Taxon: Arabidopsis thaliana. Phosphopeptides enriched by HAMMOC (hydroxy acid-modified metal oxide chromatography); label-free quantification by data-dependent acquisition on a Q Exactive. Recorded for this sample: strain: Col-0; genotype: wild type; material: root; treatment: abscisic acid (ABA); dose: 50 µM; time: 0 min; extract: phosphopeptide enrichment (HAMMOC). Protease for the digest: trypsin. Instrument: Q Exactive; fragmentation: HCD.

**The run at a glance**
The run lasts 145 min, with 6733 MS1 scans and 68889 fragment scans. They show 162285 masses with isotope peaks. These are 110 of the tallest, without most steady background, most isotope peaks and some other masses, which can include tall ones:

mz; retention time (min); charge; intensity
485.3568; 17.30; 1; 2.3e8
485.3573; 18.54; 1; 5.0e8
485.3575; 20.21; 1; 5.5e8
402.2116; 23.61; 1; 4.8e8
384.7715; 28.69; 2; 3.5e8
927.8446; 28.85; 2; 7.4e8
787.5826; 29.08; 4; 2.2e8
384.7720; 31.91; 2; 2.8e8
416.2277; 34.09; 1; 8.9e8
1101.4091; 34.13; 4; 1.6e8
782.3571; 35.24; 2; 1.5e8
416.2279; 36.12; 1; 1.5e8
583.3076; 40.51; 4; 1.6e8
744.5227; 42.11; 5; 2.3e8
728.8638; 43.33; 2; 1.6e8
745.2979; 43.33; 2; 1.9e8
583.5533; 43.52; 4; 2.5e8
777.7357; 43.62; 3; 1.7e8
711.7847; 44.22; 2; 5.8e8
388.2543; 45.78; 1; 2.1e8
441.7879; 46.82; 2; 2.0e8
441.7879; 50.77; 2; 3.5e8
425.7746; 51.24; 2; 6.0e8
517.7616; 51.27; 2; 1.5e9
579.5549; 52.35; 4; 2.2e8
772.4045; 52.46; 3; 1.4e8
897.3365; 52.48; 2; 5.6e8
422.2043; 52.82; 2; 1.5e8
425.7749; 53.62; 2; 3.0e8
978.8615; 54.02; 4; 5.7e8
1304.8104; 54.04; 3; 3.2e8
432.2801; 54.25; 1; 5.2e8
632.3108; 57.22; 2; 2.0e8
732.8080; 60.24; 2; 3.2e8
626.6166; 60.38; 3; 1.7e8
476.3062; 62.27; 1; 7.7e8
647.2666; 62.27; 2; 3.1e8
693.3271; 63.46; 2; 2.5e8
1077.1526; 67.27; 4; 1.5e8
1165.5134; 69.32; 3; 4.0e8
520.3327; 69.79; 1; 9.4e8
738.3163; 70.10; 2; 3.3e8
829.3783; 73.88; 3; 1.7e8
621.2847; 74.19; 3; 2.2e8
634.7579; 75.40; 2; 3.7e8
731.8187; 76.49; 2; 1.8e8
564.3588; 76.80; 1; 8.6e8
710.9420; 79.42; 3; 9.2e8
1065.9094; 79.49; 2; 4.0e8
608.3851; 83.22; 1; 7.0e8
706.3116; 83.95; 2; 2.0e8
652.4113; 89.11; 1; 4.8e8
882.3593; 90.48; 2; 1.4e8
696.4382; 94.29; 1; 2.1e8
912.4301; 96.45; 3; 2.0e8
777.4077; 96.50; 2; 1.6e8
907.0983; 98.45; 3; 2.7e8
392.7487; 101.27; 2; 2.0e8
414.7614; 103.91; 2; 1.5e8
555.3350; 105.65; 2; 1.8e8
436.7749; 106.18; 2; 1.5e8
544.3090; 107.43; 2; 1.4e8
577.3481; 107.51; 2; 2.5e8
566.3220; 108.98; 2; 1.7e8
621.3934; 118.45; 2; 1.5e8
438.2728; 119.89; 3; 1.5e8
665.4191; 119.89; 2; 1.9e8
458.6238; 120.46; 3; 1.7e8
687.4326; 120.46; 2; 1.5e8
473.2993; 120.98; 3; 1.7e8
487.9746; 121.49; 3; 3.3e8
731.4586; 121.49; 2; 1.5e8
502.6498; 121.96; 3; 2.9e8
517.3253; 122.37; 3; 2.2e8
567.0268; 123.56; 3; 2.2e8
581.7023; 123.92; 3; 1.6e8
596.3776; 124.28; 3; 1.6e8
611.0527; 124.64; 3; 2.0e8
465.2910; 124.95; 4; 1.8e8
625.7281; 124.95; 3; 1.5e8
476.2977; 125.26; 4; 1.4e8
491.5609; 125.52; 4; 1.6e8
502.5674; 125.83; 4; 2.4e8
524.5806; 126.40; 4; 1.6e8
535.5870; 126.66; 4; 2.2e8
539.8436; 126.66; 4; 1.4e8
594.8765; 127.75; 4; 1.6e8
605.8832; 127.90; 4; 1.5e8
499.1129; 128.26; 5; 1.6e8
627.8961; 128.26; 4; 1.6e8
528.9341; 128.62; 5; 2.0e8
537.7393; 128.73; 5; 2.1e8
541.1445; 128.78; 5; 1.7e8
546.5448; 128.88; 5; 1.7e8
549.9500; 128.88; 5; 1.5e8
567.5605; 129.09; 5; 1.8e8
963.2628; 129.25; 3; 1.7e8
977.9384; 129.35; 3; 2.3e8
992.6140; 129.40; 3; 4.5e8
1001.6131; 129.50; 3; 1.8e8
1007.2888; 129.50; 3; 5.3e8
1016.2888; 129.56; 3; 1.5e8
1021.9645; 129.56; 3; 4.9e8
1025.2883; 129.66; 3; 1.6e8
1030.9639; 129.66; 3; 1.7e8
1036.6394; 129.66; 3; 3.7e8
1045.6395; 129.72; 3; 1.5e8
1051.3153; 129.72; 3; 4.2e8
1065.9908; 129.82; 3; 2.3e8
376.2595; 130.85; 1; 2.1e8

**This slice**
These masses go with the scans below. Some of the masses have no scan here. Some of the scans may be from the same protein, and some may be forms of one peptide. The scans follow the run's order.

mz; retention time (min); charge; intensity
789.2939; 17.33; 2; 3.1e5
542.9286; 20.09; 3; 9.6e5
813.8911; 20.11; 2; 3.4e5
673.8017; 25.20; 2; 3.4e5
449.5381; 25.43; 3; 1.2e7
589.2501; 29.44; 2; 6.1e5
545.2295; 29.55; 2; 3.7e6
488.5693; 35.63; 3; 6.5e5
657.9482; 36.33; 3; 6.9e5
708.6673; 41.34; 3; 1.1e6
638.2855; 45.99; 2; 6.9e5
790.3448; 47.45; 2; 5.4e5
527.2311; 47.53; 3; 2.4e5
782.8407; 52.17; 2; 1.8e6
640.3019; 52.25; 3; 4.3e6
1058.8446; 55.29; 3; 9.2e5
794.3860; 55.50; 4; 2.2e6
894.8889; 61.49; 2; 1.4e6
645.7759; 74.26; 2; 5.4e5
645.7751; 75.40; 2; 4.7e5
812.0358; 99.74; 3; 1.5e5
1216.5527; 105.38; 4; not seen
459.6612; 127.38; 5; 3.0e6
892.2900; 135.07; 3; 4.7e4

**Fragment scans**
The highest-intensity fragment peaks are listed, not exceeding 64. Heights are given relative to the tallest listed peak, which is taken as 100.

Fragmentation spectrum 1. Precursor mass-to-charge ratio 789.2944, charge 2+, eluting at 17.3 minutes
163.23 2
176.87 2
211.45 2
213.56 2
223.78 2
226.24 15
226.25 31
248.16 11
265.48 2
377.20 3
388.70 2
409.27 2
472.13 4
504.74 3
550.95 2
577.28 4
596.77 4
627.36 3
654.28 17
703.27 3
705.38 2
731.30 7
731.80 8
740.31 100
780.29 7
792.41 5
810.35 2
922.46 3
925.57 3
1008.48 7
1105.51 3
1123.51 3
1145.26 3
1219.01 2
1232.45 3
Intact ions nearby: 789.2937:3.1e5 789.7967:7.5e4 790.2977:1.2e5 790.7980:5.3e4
Interpretation: not identified

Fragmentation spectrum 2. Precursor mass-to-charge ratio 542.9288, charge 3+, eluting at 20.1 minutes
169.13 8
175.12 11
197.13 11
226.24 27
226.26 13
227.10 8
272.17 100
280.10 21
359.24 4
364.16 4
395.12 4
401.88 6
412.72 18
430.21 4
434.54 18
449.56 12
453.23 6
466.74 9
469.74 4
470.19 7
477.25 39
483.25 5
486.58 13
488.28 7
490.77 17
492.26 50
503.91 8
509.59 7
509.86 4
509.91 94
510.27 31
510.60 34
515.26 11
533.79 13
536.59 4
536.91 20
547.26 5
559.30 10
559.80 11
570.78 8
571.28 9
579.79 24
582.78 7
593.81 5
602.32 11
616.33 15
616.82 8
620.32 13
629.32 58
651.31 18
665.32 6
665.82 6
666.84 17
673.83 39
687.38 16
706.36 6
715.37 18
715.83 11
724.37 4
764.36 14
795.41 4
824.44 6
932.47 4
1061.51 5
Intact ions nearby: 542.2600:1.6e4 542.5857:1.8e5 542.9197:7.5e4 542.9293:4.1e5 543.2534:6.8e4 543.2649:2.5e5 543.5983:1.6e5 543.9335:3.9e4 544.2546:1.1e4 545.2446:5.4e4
Interpretation: VPEHASQRPVSS[Phospho]PR
Confidence: 95%
Ions assigned: [(175.12, "y1"), (272.17, "y2"), (547.26, "y9^2+"), (582.78, "y10^2+"), (651.31, "y11^2+"), (434.54, "y11^3+"), (715.83, "y12^2+"), (764.36, "y13^2+"), (509.91, "y13^3+"), (197.13, "b2"), (453.23, "b8^2+"), (533.79, "y10-H3PO4^2+"), (602.32, "y11-H3PO4^2+"), (666.84, "y12-H3PO4^2+"), (715.37, "y13-H3PO4^2+"), (629.32, "b12-H3PO4^2+"), (169.13, "a2"), (510.27, "parent-H3PO4^3+"), (364.16, "int. PEH"), (510.60, "parent-H3PO4^3+ isotope")]

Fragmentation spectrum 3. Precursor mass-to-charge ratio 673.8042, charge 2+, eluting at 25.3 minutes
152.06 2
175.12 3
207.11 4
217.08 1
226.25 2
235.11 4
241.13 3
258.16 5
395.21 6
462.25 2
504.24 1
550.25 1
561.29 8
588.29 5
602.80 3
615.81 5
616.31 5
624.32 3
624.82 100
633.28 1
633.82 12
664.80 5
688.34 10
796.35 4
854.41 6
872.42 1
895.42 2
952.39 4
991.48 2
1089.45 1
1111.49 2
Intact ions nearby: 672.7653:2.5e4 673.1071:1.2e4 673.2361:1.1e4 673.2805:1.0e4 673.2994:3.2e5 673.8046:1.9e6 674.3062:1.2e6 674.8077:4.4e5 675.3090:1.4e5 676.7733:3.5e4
Interpretation: TRHPS[Phospho]PETWR
Confidence: 99%
Ions assigned: [(175.12, "y1"), (462.25, "y3"), (688.34, "y5"), (952.39, "y7"), (1089.45, "y8"), (258.16, "b2"), (395.21, "b3"), (854.41, "y7-H3PO4"), (991.48, "y8-H3PO4"), (241.13, "b2-NH3"), (561.29, "b5-H3PO4"), (624.82, "parent-H3PO4^2+"), (664.80, "parent-H2O^2+")]
Likely interfering peptide: YASEVYEKENN, 2+, precursor 673.30. Ions: b2 235.11, y4 504.24, b5 550.25, y5 633.28, y6 796.35, y7 895.42, y9 1111.49

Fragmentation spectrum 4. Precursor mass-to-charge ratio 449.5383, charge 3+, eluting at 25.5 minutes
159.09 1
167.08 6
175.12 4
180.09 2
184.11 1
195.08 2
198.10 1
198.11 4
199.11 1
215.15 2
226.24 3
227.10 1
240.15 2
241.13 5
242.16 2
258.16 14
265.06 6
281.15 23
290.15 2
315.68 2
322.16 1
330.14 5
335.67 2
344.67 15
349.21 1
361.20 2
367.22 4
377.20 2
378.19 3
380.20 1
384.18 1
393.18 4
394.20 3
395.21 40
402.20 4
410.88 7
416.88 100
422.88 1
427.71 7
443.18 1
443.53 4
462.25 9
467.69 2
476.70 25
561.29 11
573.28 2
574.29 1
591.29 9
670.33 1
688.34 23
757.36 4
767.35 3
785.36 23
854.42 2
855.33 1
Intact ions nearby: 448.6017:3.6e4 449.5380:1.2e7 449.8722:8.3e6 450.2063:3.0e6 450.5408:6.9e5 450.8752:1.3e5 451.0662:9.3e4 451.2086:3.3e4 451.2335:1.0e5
Same neutral mass as scan 3, in a different charge state and at about the same time. Recurring here: scan 3's b2, b3, y1, y3 and y5.
Interpretation: TRHPS[Phospho]PETWR
Confidence: 99%
Ions assigned: [(175.12, "y1"), (361.20, "y2"), (462.25, "y3"), (591.29, "y4"), (688.34, "y5"), (344.67, "y5^2+"), (476.70, "y7^2+"), (258.16, "b2"), (395.21, "b3"), (198.11, "b3^2+"), (330.14, "b5^2+"), (443.18, "b7^2+"), (573.28, "y4-H2O"), (670.33, "y5-H2O"), (335.67, "y5-H2O^2+"), (757.36, "y6-H3PO4"), (854.42, "y7-H3PO4"), (427.71, "y7-H3PO4^2+"), (467.69, "y7-H2O^2+"), (574.29, "y9-H3PO4^2+"), (240.15, "b2-H2O"), (241.13, "b2-NH3"), (377.20, "b3-H2O"), (378.19, "b3-NH3"), (561.29, "b5-H3PO4"), (281.15, "b5-H3PO4^2+"), (394.20, "b7-H3PO4^2+"), (367.22, "a3"), (416.88, "parent-H3PO4^3+"), (443.53, "parent-H2O^3+"), (199.11, "int. PE-CO"), (227.10, "int. PE"), (265.06, "int. PS[Phospho]"), (159.09, "Imm-W")]

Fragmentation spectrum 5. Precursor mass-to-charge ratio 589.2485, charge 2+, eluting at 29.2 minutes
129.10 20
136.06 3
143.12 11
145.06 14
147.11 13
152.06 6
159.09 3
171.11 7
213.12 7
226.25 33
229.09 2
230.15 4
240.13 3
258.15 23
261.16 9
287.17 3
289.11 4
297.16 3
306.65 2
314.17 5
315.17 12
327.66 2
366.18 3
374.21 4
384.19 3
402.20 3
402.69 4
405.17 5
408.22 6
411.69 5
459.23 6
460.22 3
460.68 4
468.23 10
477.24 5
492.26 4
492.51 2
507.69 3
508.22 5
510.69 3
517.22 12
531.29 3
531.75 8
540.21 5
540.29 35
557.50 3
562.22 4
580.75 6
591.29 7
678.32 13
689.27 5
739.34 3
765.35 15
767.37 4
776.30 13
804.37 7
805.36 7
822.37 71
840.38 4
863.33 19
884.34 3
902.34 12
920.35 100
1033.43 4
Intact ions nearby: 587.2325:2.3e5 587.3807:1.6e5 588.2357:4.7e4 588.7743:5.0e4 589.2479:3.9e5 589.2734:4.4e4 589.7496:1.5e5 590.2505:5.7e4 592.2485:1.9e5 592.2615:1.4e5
Interpretation: SGIGSSNS[Phospho]FNK
Confidence: 99%
Ions assigned: [(147.11, "y1"), (261.16, "y2"), (408.22, "y3"), (689.27, "y5"), (776.30, "y6"), (863.33, "y7"), (920.35, "y8"), (460.68, "y8^2+"), (1033.43, "y9"), (517.22, "y9^2+"), (145.06, "b2"), (258.15, "b3"), (315.17, "b4"), (402.20, "b5"), (129.10, "y1-H2O"), (477.24, "y4-H3PO4"), (591.29, "y5-H3PO4"), (678.32, "y6-H3PO4"), (765.35, "y7-H3PO4"), (822.37, "y8-H3PO4"), (902.34, "y8-H2O"), (411.69, "y8-H3PO4^2+"), (468.23, "y9-H3PO4^2+"), (508.22, "y9-H2O^2+"), (240.13, "b3-H2O"), (297.16, "b4-H2O"), (384.19, "b5-H2O"), (230.15, "a3"), (287.17, "a4"), (374.21, "a5"), (143.12, "int. GI-CO"), (171.11, "int. GI"), (289.11, "int. SSN")]

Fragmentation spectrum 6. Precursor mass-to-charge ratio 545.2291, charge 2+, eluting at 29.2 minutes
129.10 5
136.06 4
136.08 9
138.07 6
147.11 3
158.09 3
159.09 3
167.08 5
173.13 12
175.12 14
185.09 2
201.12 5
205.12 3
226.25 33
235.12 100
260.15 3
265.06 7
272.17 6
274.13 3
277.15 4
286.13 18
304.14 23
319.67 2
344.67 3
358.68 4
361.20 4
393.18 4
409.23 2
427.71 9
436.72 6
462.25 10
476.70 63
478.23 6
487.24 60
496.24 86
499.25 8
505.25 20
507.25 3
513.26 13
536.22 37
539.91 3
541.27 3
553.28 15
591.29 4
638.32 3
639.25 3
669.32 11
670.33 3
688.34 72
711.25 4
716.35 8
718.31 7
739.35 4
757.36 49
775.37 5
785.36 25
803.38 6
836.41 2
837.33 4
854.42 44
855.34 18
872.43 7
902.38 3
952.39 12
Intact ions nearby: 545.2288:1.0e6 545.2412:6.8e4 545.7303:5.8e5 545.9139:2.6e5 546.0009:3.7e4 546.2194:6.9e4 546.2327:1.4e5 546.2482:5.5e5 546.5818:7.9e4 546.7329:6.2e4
Relative to scan 4, this peptide measures about 257.15 Da lighter. The peaks in common include scan 4's y1, y2, y3, y4, y5, y5^2+ and y7^2+.
Interpretation: HPS[Phospho]PETWR
Confidence: 99%
Ions assigned: [(175.12, "y1"), (361.20, "y2"), (462.25, "y3"), (591.29, "y4"), (688.34, "y5"), (344.67, "y5^2+"), (855.34, "y6"), (952.39, "y7"), (476.70, "y7^2+"), (235.12, "b2"), (158.09, "y1-NH3"), (670.33, "y5-H2O"), (757.36, "y6-H3PO4"), (837.33, "y6-H2O"), (854.42, "y7-H3PO4"), (427.71, "y7-H3PO4^2+"), (304.14, "b3-H3PO4"), (711.25, "b6-H2O"), (496.24, "parent-H3PO4^2+"), (536.22, "parent-H2O^2+"), (265.06, "int. PS[Phospho]"), (159.09, "Imm-W")]

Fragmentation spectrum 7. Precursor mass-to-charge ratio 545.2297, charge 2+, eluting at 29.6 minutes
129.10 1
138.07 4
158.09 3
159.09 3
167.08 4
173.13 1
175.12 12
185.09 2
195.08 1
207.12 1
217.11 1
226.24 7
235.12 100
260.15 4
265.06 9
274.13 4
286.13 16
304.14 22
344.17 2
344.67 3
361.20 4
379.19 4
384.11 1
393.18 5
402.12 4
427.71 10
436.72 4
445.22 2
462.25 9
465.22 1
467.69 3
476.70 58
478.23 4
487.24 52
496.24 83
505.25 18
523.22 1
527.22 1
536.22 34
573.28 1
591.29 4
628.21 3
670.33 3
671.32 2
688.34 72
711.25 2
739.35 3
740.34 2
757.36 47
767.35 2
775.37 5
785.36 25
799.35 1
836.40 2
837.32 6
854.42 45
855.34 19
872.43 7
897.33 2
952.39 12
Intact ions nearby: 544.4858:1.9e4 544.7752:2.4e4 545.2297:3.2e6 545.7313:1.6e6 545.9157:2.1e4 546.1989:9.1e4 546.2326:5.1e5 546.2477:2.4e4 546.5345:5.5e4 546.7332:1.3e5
The same precursor as scan 6 and at about the same time. The peaks in common include that scan's y2, y3, y4, y5, y5^2+, y6, y7 and y7^2+.
Interpretation: HPS[Phospho]PETWR
Confidence: 99%
Ions assigned: [(175.12, "y1"), (361.20, "y2"), (462.25, "y3"), (591.29, "y4"), (688.34, "y5"), (344.67, "y5^2+"), (855.34, "y6"), (952.39, "y7"), (476.70, "y7^2+"), (235.12, "b2"), (402.12, "b3"), (628.21, "b5"), (158.09, "y1-NH3"), (344.17, "y2-NH3"), (445.22, "y3-NH3"), (573.28, "y4-H2O"), (670.33, "y5-H2O"), (757.36, "y6-H3PO4"), (837.32, "y6-H2O"), (379.19, "y6-H3PO4^2+"), (854.42, "y7-H3PO4"), (427.71, "y7-H3PO4^2+"), (467.69, "y7-H2O^2+"), (217.11, "b2-H2O"), (304.14, "b3-H3PO4"), (384.11, "b3-H2O"), (711.25, "b6-H2O"), (897.33, "b7-H2O"), (207.12, "a2"), (496.24, "parent-H3PO4^2+"), (536.22, "parent-H2O^2+"), (265.06, "int. PS[Phospho]"), (159.09, "Imm-W")]

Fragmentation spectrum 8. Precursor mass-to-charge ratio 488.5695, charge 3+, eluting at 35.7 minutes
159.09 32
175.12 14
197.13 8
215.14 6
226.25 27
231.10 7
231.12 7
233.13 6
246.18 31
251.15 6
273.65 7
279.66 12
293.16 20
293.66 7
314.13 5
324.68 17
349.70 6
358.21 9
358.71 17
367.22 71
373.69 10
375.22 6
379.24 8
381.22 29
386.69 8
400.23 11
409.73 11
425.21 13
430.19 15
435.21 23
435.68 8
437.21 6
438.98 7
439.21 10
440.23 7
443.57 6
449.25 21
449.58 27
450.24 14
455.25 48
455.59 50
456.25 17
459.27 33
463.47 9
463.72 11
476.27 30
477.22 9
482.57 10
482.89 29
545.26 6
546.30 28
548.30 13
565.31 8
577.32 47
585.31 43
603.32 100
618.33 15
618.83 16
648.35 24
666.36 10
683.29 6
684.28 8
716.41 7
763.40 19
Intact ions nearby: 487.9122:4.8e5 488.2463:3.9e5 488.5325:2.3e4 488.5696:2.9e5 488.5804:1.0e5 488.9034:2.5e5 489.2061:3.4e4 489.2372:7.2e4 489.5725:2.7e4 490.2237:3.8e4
Interpretation: KKS[Phospho]YNWTTEVK
Confidence: 75%
Not ruled out: KKSY[Phospho]NWTTEVK 20%
The doubt is over which residue is modified.
Ions assigned (best match): [(246.18, "y2"), (375.22, "y3"), (476.27, "y4"), (577.32, "y5"), (763.40, "y6"), (373.69, "y6-NH3^2+"), (603.32, "b5-H3PO4"), (683.29, "b5-H2O"), (684.28, "b5-NH3"), (435.68, "b6-NH3^2+"), (482.57, "parent-H2O^3+"), (482.89, "parent-NH3^3+"), (159.09, "Imm-W")]

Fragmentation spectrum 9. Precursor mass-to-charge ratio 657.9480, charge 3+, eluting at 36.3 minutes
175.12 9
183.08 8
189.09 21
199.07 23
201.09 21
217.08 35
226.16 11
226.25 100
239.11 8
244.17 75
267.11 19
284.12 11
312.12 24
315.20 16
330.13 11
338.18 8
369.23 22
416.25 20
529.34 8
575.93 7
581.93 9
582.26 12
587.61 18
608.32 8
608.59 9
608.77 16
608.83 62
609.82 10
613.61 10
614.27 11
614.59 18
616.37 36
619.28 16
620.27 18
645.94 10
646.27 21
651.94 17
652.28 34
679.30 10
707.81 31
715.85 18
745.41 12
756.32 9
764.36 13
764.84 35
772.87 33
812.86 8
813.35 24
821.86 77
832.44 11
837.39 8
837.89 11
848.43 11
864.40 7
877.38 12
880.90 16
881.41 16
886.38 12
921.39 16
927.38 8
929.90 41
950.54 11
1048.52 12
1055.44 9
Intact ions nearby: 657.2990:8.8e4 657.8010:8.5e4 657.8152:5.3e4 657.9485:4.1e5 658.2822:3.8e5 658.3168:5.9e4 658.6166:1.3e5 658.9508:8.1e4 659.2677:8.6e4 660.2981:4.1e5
Interpretation: [Acetyl]-ASENNGSRS[Phospho]DSESITAPK
Confidence: 50%
Not ruled out: [Acetyl]-ASENNGS[Phospho]RSDSESITAPK 45%
The doubt is over which residue is modified.
Ions assigned (best match): [(244.17, "y2"), (315.20, "y3"), (416.25, "y4"), (529.34, "y5"), (616.37, "y6"), (745.41, "y7"), (832.44, "y8"), (679.30, "y12^2+"), (707.81, "y13^2+"), (764.84, "y14^2+"), (821.86, "y15^2+"), (886.38, "y16^2+"), (929.90, "y17^2+"), (620.27, "y17^3+"), (201.09, "b2"), (330.13, "b3"), (226.16, "y2-H2O"), (715.85, "y14-H3PO4^2+"), (756.32, "y14-NH3^2+"), (772.87, "y15-H3PO4^2+"), (812.86, "y15-H2O^2+"), (813.35, "y15-NH3^2+"), (837.39, "y16-H3PO4^2+"), (877.38, "y16-H2O^2+"), (921.39, "y17-NH3^2+"), (183.08, "b2-H2O"), (312.12, "b3-H2O"), (651.94, "parent-H2O^3+"), (652.28, "parent-NH3^3+"), (189.09, "int. SE-CO"), (199.07, "int. SE-H2O"), (217.08, "int. SE"), (837.89, "y16-H3PO4^2+ isotope")]

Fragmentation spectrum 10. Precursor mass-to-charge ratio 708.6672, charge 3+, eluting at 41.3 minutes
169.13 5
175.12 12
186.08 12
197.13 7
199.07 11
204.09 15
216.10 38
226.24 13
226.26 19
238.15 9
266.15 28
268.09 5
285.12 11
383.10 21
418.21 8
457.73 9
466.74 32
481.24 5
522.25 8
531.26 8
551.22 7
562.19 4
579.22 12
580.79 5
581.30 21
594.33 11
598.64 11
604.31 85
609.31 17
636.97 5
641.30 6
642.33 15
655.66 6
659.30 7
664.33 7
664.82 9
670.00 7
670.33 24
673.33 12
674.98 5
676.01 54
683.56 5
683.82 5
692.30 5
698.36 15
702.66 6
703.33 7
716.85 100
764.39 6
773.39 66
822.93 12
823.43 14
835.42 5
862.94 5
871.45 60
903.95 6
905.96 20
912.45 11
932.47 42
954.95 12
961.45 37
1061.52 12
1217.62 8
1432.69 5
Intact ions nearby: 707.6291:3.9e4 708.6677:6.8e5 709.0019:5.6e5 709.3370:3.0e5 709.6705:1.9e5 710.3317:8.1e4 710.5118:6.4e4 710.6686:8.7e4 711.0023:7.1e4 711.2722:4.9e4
Interpretation: TNS[Phospho]PVISQGVEPHGTHVER
Confidence: 99%
Ions assigned: [(175.12, "y1"), (698.36, "y6"), (835.42, "y7"), (418.21, "y7^2+"), (932.47, "y8"), (466.74, "y8^2+"), (1061.52, "y9"), (531.26, "y9^2+"), (580.79, "y10^2+"), (609.31, "y11^2+"), (673.33, "y12^2+"), (1432.69, "y13"), (716.85, "y13^2+"), (773.39, "y14^2+"), (822.93, "y15^2+"), (871.45, "y16^2+"), (581.30, "y16^3+"), (954.95, "y17^2+"), (636.97, "y17^3+"), (674.98, "y18^3+"), (216.10, "b2"), (383.10, "b3"), (579.22, "b5"), (692.30, "b6"), (457.73, "y8-H2O^2+"), (522.25, "y9-H2O^2+"), (664.33, "y12-H2O^2+"), (764.39, "y14-H2O^2+"), (862.94, "y16-NH3^2+"), (905.96, "y17-H3PO4^2+"), (199.07, "b2-NH3"), (285.12, "b3-H3PO4"), (481.24, "b5-H3PO4"), (562.19, "b5-NH3"), (594.33, "b6-H3PO4"), (551.22, "a5"), (676.01, "parent-H3PO4^3+"), (702.66, "parent-H2O^3+"), (169.13, "int. PV-CO"), (197.13, "int. PV"), (664.82, "y12-H2O^2+ isotope"), (823.43, "y15^2+ isotope")]

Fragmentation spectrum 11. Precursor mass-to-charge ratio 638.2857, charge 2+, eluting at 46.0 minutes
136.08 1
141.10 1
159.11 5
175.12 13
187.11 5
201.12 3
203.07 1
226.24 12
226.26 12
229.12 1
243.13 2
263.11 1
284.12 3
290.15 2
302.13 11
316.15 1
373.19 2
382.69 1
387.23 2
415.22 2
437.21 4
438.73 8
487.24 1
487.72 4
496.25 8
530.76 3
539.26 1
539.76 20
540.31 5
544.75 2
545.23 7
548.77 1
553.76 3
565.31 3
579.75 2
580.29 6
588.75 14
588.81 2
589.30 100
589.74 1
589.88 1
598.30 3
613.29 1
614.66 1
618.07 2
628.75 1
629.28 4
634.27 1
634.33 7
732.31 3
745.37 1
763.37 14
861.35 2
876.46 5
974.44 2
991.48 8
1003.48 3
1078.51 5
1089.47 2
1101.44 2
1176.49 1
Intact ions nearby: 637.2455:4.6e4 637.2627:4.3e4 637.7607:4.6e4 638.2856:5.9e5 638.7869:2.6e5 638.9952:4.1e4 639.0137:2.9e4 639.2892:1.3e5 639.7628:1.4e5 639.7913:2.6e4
Interpretation: VSDLES[Phospho]KFDR
Confidence: 99%
Ions assigned: [(175.12, "y1"), (290.15, "y2"), (437.21, "y3"), (565.31, "y4"), (732.31, "y5"), (861.35, "y6"), (974.44, "y7"), (487.72, "y7^2+"), (1089.47, "y8"), (545.23, "y8^2+"), (1176.49, "y9"), (588.75, "y9^2+"), (187.11, "b2"), (302.13, "b3"), (415.22, "b4"), (1101.44, "b9"), (634.33, "y5-H3PO4"), (763.37, "y6-H3PO4"), (876.46, "y7-H3PO4"), (438.73, "y7-H3PO4^2+"), (991.48, "y8-H3PO4"), (496.25, "y8-H3PO4^2+"), (1078.51, "y9-H3PO4"), (539.76, "y9-H3PO4^2+"), (579.75, "y9-H2O^2+"), (284.12, "b3-H2O"), (613.29, "b6-H3PO4"), (1003.48, "b9-H3PO4"), (159.11, "a2"), (387.23, "a4"), (589.30, "parent-H3PO4^2+"), (629.28, "parent-H2O^2+"), (201.12, "int. DL-CO"), (203.07, "int. SD"), (229.12, "int. DL"), (243.13, "int. LE"), (263.11, "int. FD"), (316.15, "int. SDL")]

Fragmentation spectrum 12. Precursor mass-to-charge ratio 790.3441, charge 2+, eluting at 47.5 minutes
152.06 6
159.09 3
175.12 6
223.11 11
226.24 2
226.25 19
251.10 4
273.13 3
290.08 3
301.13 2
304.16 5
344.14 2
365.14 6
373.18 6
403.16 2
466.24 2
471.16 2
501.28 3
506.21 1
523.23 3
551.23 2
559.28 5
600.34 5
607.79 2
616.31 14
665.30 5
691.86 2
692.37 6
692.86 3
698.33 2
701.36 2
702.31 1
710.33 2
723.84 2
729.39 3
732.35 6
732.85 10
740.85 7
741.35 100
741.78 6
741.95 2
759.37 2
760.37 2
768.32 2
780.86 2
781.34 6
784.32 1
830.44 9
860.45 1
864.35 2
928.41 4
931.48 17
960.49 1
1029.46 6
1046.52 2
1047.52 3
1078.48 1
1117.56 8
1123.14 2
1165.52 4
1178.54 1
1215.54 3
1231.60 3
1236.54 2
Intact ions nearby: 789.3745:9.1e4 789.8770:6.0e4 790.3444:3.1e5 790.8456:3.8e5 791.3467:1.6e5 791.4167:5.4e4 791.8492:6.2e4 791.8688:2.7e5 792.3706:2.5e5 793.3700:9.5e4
Interpretation: SYNWTTEVKS[Phospho]ER
Confidence: 99%
Ions assigned: [(175.12, "y1"), (304.16, "y2"), (471.16, "y3"), (698.33, "y5"), (928.41, "y7"), (1029.46, "y8"), (1215.54, "y9"), (665.30, "y10^2+"), (251.10, "b2"), (365.14, "b3"), (551.23, "b4"), (373.18, "y3-H3PO4"), (501.28, "y4-H3PO4"), (600.34, "y5-H3PO4"), (729.39, "y6-H3PO4"), (830.44, "y7-H3PO4"), (931.48, "y8-H3PO4"), (466.24, "y8-H3PO4^2+"), (1117.56, "y9-H3PO4"), (559.28, "y9-H3PO4^2+"), (1231.60, "y10-H3PO4"), (616.31, "y10-H3PO4^2+"), (864.35, "b7-H2O"), (1178.54, "b10-H3PO4"), (223.11, "a2"), (523.23, "a4"), (741.35, "parent-H3PO4^2+"), (781.34, "parent-H2O^2+"), (273.13, "int. NW-CO"), (301.13, "int. NW"), (159.09, "Imm-W")]

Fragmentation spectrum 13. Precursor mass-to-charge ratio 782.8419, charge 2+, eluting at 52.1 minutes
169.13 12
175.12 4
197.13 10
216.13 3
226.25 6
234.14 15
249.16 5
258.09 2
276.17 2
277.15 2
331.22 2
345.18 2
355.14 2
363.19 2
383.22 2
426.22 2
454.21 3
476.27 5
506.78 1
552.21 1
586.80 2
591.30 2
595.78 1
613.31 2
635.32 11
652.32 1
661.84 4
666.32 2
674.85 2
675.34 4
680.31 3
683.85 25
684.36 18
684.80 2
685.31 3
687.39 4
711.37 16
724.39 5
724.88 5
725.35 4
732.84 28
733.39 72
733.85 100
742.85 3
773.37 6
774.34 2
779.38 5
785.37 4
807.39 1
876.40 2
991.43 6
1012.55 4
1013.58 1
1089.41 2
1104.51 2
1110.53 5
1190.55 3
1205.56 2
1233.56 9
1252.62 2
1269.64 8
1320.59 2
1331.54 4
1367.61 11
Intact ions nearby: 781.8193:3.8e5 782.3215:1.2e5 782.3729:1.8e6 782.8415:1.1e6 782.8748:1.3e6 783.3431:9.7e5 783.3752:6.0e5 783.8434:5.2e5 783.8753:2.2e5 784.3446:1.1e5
Interpretation: YLC[Carbamidomethyl]DRVS[Phospho]DLESK
Confidence: 99%
Ions assigned: [(234.14, "y2"), (363.19, "y3"), (476.27, "y4"), (591.30, "y5"), (277.15, "b2"), (552.21, "b4"), (807.39, "b6"), (1089.41, "b8"), (1331.54, "b10"), (216.13, "y2-H2O"), (345.18, "y3-H2O"), (1190.55, "y10-H3PO4"), (595.78, "y10-H3PO4^2+"), (652.32, "y11-H3PO4^2+"), (876.40, "b7-H3PO4"), (991.43, "b8-H3PO4"), (1104.51, "b9-H3PO4"), (1233.56, "b10-H3PO4"), (1320.59, "b11-H3PO4"), (249.16, "a2"), (733.85, "parent-H3PO4^2+")]

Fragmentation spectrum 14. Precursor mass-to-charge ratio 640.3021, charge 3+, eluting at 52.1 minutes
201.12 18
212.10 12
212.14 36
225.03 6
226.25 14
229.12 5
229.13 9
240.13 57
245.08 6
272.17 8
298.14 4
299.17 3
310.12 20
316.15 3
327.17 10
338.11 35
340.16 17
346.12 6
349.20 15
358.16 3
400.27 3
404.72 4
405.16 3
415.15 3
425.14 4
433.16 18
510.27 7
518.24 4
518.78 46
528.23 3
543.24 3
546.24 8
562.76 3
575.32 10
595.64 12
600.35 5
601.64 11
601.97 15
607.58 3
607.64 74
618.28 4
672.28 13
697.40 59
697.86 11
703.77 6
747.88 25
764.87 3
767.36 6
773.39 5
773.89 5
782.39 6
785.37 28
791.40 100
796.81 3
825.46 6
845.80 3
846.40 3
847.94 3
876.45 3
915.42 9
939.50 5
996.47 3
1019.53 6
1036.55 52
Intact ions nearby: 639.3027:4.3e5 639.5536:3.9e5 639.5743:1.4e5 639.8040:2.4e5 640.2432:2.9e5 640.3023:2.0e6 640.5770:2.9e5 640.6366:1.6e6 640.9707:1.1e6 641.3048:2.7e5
Interpretation: S[Phospho]GLSTDEIPNQPAERPK
Confidence: 99%
Ions assigned: [(400.27, "y3"), (600.35, "y5"), (697.40, "y6"), (349.20, "y6^2+"), (825.46, "y7"), (939.50, "y8"), (1036.55, "y9"), (518.78, "y9^2+"), (575.32, "y10^2+"), (747.88, "y13^2+"), (791.40, "y14^2+"), (847.94, "y15^2+"), (876.45, "y16^2+"), (225.03, "b2"), (338.11, "b3"), (425.14, "b4"), (404.72, "y7-NH3^2+"), (1019.53, "y9-NH3"), (510.27, "y9-NH3^2+"), (782.39, "y14-H2O^2+"), (240.13, "b3-H3PO4"), (327.17, "b4-H3PO4"), (543.24, "b6-H3PO4"), (672.28, "b7-H3PO4"), (785.37, "b8-H3PO4"), (996.47, "b10-H3PO4"), (310.12, "a3"), (607.64, "parent-H3PO4^3+"), (201.12, "int. LS"), (212.10, "int. PN"), (245.08, "int. DE"), (298.14, "int. PAE"), (340.16, "int. PNQ"), (346.12, "int. TDE"), (358.16, "int. DEI"), (433.16, "int. STDE")]

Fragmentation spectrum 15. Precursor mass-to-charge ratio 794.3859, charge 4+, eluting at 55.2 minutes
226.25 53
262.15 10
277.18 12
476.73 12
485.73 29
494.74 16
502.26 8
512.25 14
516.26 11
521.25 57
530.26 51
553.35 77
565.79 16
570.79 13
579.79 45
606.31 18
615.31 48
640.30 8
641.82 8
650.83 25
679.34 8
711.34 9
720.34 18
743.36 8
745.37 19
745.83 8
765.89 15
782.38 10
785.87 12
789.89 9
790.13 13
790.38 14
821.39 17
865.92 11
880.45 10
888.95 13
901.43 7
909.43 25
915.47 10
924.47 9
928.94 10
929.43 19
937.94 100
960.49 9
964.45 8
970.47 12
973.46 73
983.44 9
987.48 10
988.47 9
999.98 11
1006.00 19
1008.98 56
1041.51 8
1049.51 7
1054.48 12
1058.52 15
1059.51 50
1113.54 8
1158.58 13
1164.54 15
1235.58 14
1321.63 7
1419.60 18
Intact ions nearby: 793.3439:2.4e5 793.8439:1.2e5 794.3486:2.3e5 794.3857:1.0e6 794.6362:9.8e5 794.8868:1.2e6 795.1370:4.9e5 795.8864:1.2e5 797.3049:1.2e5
Interpretation: SQGTKPTGGSSAVAAGSSASHIASQQTS[Phospho]PPALR
Confidence: 98%
Ions assigned: [(553.35, "y5"), (277.18, "y5^2+"), (720.34, "y6"), (821.39, "y7"), (1164.54, "y10"), (1235.58, "y11"), (743.36, "y13^2+"), (865.92, "y16^2+"), (909.43, "y17^2+"), (937.94, "y18^2+"), (973.46, "y19^2+"), (1008.98, "y20^2+"), (1058.52, "y21^2+"), (502.26, "b5"), (901.43, "b10"), (988.47, "b11"), (494.74, "b11^2+"), (1059.51, "b12"), (530.26, "b12^2+"), (1158.58, "b13"), (579.79, "b13^2+"), (615.31, "b14^2+"), (650.83, "b15^2+"), (679.34, "b16^2+"), (970.47, "b22^2+"), (1006.00, "b23^2+"), (1049.51, "b24^2+"), (1113.54, "b25^2+"), (888.95, "y18-H3PO4^2+"), (928.94, "y18-H2O^2+"), (929.43, "y18-NH3^2+"), (924.47, "y19-H3PO4^2+"), (964.45, "y19-H2O^2+"), (999.98, "y20-H2O^2+"), (485.73, "b11-H2O^2+"), (1041.51, "b12-H2O"), (521.25, "b12-H2O^2+"), (570.79, "b13-H2O^2+"), (606.31, "b14-H2O^2+"), (641.82, "b15-H2O^2+"), (789.89, "parent-H2O^4+"), (790.13, "parent-NH3^4+"), (790.38, "parent-NH3^4+ isotope")]

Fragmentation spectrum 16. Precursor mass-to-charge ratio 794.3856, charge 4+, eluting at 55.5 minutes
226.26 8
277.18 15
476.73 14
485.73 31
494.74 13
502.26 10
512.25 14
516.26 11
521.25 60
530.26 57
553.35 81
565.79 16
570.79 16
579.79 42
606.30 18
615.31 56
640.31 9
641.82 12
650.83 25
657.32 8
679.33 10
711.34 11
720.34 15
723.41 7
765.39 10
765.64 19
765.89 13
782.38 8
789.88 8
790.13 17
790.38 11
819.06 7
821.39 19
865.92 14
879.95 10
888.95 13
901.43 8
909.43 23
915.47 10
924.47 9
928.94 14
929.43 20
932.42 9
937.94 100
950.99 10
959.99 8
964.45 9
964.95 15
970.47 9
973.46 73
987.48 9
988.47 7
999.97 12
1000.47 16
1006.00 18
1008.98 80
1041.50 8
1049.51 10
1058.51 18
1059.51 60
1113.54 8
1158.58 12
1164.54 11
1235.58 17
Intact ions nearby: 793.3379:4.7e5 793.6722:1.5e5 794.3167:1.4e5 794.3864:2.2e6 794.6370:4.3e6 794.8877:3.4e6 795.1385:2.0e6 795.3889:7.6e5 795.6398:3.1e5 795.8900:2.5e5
The same precursor as scan 15 and at about the same time. Shared peaks include scan 15's y10, y11, y16^2+, y17^2+, y18^2+, y19^2+, y20^2+ and y21^2+.
Interpretation: SQGTKPTGGSSAVAAGSSASHIASQQTS[Phospho]PPALR
Confidence: 98%
Ions assigned: [(553.35, "y5"), (277.18, "y5^2+"), (720.34, "y6"), (821.39, "y7"), (1164.54, "y10"), (1235.58, "y11"), (865.92, "y16^2+"), (909.43, "y17^2+"), (937.94, "y18^2+"), (973.46, "y19^2+"), (1008.98, "y20^2+"), (1058.51, "y21^2+"), (502.26, "b5"), (901.43, "b10"), (988.47, "b11"), (494.74, "b11^2+"), (1059.51, "b12"), (530.26, "b12^2+"), (1158.58, "b13"), (579.79, "b13^2+"), (615.31, "b14^2+"), (650.83, "b15^2+"), (679.33, "b16^2+"), (970.47, "b22^2+"), (1006.00, "b23^2+"), (1049.51, "b24^2+"), (1113.54, "b25^2+"), (819.06, "b27^3+"), (723.41, "y7-H3PO4"), (932.42, "y8-NH3"), (888.95, "y18-H3PO4^2+"), (928.94, "y18-H2O^2+"), (929.43, "y18-NH3^2+"), (924.47, "y19-H3PO4^2+"), (964.45, "y19-H2O^2+"), (964.95, "y19-NH3^2+"), (959.99, "y20-H3PO4^2+"), (999.97, "y20-H2O^2+"), (1000.47, "y20-NH3^2+"), (485.73, "b11-H2O^2+"), (1041.50, "b12-H2O"), (521.25, "b12-H2O^2+"), (570.79, "b13-H2O^2+"), (606.30, "b14-H2O^2+"), (641.82, "b15-H2O^2+"), (789.88, "parent-H2O^4+"), (790.13, "parent-NH3^4+"), (790.38, "parent-NH3^4+ isotope")]

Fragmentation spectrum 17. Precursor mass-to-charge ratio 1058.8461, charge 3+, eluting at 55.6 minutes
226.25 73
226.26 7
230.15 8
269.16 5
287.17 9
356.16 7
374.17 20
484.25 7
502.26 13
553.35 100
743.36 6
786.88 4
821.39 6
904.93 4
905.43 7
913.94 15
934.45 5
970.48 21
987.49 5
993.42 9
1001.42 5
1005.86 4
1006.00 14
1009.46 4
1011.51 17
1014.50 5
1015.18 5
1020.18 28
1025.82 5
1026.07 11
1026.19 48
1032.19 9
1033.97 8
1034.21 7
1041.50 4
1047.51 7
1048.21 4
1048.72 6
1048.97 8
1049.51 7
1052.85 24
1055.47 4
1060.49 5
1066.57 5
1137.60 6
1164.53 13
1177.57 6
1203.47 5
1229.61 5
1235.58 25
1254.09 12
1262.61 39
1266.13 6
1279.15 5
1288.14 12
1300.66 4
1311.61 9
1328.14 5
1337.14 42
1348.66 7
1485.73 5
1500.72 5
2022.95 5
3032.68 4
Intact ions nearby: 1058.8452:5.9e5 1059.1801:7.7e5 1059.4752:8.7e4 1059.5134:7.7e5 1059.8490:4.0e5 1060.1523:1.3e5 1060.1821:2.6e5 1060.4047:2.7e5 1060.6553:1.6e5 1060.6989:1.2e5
The same neutral mass as scan 15, in a different charge state and at about the same time. Recurring here: scan 15's b22^2+, b23^2+, b24^2+, y5, y7, y10, y11 and y13^2+.
Interpretation: SQGTKPTGGSSAVAAGSSASHIASQQTS[Phospho]PPALR
Confidence: 85%
Not ruled out: something unlisted 15%
Ions assigned: [(553.35, "y5"), (821.39, "y7"), (1164.53, "y10"), (1235.58, "y11"), (1348.66, "y12"), (1485.73, "y13"), (743.36, "y13^2+"), (786.88, "y14^2+"), (1337.14, "y28^2+"), (374.17, "b4"), (502.26, "b5"), (1229.61, "b14"), (1300.66, "b15"), (913.94, "b21^2+"), (970.48, "b22^2+"), (1006.00, "b23^2+"), (1049.51, "b24^2+"), (1177.57, "b26^2+"), (1311.61, "b28^2+"), (1500.72, "b32^2+"), (1060.49, "y9-NH3"), (1066.57, "y10-H3PO4"), (1137.60, "y11-H3PO4"), (1288.14, "y28-H3PO4^2+"), (1328.14, "y28-H2O^2+"), (356.16, "b4-H2O"), (484.25, "b5-H2O"), (1041.50, "b12-H2O"), (904.93, "b21-H2O^2+"), (905.43, "b21-NH3^2+"), (1262.61, "b28-H3PO4^2+"), (1026.19, "parent-H3PO4^3+"), (1052.85, "parent-H2O^3+"), (230.15, "int. TK"), (269.16, "int. GTK-H2O"), (287.17, "int. GTK")]

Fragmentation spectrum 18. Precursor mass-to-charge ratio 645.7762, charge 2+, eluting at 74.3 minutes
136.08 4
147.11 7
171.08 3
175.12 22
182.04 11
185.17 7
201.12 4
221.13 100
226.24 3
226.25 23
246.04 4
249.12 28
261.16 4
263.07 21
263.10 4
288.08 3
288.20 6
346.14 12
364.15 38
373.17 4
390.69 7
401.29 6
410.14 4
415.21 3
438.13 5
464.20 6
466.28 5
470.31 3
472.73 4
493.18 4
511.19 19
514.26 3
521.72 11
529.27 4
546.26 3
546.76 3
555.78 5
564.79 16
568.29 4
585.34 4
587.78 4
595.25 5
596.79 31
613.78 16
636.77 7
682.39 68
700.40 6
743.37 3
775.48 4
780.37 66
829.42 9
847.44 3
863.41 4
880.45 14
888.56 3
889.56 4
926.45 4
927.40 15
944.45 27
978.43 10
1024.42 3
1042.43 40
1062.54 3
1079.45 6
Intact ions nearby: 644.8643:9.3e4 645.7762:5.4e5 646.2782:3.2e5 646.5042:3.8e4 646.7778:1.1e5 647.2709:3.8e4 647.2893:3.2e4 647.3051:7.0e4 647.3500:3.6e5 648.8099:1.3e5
Interpretation: TFDM[Oxidation]PDS[Phospho]LIR
Confidence: 99%
Ions assigned: [(175.12, "y1"), (288.20, "y2"), (401.29, "y3"), (568.29, "y4"), (780.37, "y6"), (390.69, "y6^2+"), (927.40, "y7"), (464.20, "y7^2+"), (1042.43, "y8"), (521.72, "y8^2+"), (595.25, "y9^2+"), (249.12, "b2"), (364.15, "b3"), (511.19, "b4"), (470.31, "y4-H3PO4"), (585.34, "y5-H3PO4"), (682.39, "y6-H3PO4"), (829.42, "y7-H3PO4"), (863.41, "y7-CH4SO"), (415.21, "y7-H3PO4^2+"), (944.45, "y8-H3PO4"), (978.43, "y8-CH4SO"), (1024.42, "y8-H2O"), (472.73, "y8-H3PO4^2+"), (546.26, "y9-H3PO4^2+"), (346.14, "b3-H2O"), (493.18, "b4-H2O"), (221.13, "a2"), (596.79, "parent-H3PO4^2+"), (613.78, "parent-CH4SO^2+"), (636.77, "parent-H2O^2+"), (263.07, "int. DM[Oxidation]"), (263.10, "int. FD"), (410.14, "int. FDM[Oxidation]"), (546.76, "y9-H3PO4^2+ isotope")]

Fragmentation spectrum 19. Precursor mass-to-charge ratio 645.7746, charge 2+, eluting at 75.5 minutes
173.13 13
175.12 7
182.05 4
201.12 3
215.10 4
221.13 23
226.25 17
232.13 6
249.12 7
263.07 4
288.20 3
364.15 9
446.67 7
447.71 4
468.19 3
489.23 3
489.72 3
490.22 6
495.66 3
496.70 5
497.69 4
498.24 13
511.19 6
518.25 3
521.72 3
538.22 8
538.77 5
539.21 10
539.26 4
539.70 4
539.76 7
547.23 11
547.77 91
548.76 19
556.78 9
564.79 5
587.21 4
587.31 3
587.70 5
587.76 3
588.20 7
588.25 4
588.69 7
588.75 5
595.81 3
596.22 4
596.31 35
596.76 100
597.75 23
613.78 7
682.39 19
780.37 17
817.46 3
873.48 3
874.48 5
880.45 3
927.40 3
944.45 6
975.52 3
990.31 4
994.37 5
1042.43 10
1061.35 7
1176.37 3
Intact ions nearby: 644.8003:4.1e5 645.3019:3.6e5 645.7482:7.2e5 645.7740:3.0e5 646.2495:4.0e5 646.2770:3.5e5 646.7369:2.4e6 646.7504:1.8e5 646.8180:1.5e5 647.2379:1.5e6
The same precursor as scan 18. The peaks in common include that scan's b3, b4, y1, y2, y6, y7, y8 and y8^2+.
Interpretation: TFDM[Oxidation]PDS[Phospho]LIR
Confidence: 99%
Ions assigned: [(175.12, "y1"), (288.20, "y2"), (780.37, "y6"), (927.40, "y7"), (1042.43, "y8"), (521.72, "y8^2+"), (249.12, "b2"), (364.15, "b3"), (511.19, "b4"), (682.39, "y6-H3PO4"), (944.45, "y8-H3PO4"), (221.13, "a2"), (613.78, "parent-CH4SO^2+")]

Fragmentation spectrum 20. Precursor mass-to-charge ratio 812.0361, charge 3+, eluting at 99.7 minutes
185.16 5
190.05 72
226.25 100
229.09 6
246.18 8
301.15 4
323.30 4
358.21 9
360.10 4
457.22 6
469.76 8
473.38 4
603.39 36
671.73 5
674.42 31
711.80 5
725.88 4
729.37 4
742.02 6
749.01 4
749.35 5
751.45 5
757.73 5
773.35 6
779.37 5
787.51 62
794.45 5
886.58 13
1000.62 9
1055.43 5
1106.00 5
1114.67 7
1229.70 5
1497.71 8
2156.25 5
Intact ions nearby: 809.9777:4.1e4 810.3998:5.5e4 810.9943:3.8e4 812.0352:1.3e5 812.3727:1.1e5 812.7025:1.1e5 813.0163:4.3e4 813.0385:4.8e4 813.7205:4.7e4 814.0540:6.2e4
Interpretation: [Acetyl]-M[Oxidation]EDDNSNNNNNNNVIAPFIVK
Confidence: 90%
Ions assigned: [(246.18, "y2"), (603.39, "y5"), (674.42, "y6"), (787.51, "y7"), (886.58, "y8"), (1000.62, "y9"), (1114.67, "y10"), (190.05, "b1"), (229.09, "int. NN"), (358.21, "int. PFI"), (360.10, "int. EDD")]

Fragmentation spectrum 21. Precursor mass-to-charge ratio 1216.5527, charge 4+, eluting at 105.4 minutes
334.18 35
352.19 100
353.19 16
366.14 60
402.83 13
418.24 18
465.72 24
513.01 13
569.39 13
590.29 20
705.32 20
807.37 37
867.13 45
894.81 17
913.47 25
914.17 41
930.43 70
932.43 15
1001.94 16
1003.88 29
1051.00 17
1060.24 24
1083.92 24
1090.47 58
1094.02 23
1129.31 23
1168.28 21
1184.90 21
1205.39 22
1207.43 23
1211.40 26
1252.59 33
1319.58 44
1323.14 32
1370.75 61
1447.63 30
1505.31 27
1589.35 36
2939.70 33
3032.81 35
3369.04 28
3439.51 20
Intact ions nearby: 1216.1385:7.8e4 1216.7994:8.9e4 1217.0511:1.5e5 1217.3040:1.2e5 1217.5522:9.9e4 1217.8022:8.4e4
Interpretation: no reliable match

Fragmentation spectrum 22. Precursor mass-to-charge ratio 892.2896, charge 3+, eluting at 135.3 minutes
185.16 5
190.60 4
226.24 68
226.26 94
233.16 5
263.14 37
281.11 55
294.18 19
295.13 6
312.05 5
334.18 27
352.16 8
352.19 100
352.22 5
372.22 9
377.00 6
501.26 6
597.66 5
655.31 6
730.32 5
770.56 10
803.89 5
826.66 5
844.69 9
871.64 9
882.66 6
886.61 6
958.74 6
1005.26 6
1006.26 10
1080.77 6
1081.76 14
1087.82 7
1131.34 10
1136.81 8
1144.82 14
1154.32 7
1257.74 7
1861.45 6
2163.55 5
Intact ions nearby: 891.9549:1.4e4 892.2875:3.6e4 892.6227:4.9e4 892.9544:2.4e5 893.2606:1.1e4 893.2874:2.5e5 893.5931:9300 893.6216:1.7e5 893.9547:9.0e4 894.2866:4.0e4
Interpretation: unidentified

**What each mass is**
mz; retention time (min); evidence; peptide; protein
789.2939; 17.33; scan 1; unknown; -
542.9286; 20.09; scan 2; VPEHASQRPVSS[Phospho]PR; T23J18.15 (Q9LPY6)
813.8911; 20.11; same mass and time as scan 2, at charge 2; VPEHASQRPVSS[Phospho]PR; T23J18.15 (Q9LPY6)
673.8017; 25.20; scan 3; TRHPS[Phospho]PETWR; T23J18.15 (Q9LPY6)
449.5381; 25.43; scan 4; TRHPS[Phospho]PETWR; T23J18.15 (Q9LPY6)
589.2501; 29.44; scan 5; SGIGSSNS[Phospho]FNK; T23J18.15 (Q9LPY6)
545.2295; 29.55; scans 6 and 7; HPS[Phospho]PETWR; T23J18.15 (Q9LPY6)
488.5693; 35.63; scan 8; KKS[Phospho]YNWTTEVK (site uncertain); BAG7
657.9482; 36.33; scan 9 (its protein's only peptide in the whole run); [Acetyl]-ASENNGSRS[Phospho]DSESITAPK (site uncertain); MUR1 (rests on one peptide)
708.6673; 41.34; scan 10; TNS[Phospho]PVISQGVEPHGTHVER; T23J18.15 (Q9LPY6)
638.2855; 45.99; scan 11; VSDLES[Phospho]KFDR; BAG7
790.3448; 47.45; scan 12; SYNWTTEVKS[Phospho]ER; BAG7
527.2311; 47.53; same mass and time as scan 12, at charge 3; SYNWTTEVKS[Phospho]ER; BAG7
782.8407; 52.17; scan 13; YLC[Carbamidomethyl]DRVS[Phospho]DLESK; BAG7
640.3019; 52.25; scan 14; S[Phospho]GLSTDEIPNQPAERPK; T23J18.15 (Q9LPY6)
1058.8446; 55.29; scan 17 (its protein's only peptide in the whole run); SQGTKPTGGSSAVAAGSSASHIASQQTS[Phospho]PPALR; BAM7 (rests on one peptide)
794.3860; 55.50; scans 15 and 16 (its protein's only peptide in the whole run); SQGTKPTGGSSAVAAGSSASHIASQQTS[Phospho]PPALR; BAM7 (rests on one peptide)
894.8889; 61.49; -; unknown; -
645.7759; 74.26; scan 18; TFDM[Oxidation]PDS[Phospho]LIR; BAG7
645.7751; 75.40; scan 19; TFDM[Oxidation]PDS[Phospho]LIR; BAG7
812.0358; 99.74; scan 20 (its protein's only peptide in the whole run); [Acetyl]-M[Oxidation]EDDNSNNNNNNNVIAPFIVK; HSFC1 (rests on one peptide)
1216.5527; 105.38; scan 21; unknown; -
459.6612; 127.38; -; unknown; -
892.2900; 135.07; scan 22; unknown; -

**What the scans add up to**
- Scans 2, 3, 4, 5, 6, 7, 10 and 14: 6 peptides of T23J18.15 (Q9LPY6). These scans cover residues 224-242, 373-389, 474-487, 533-542 and 580-590 of its 617 residues.
- Scans 8, 11, 12, 13, 18 and 19: 5 peptides of BAG family molecular chaperone regulator 7 (BAG7, Q9LVA0). These scans cover residues 91-105, 202-215 and 418-427 of its 446 residues.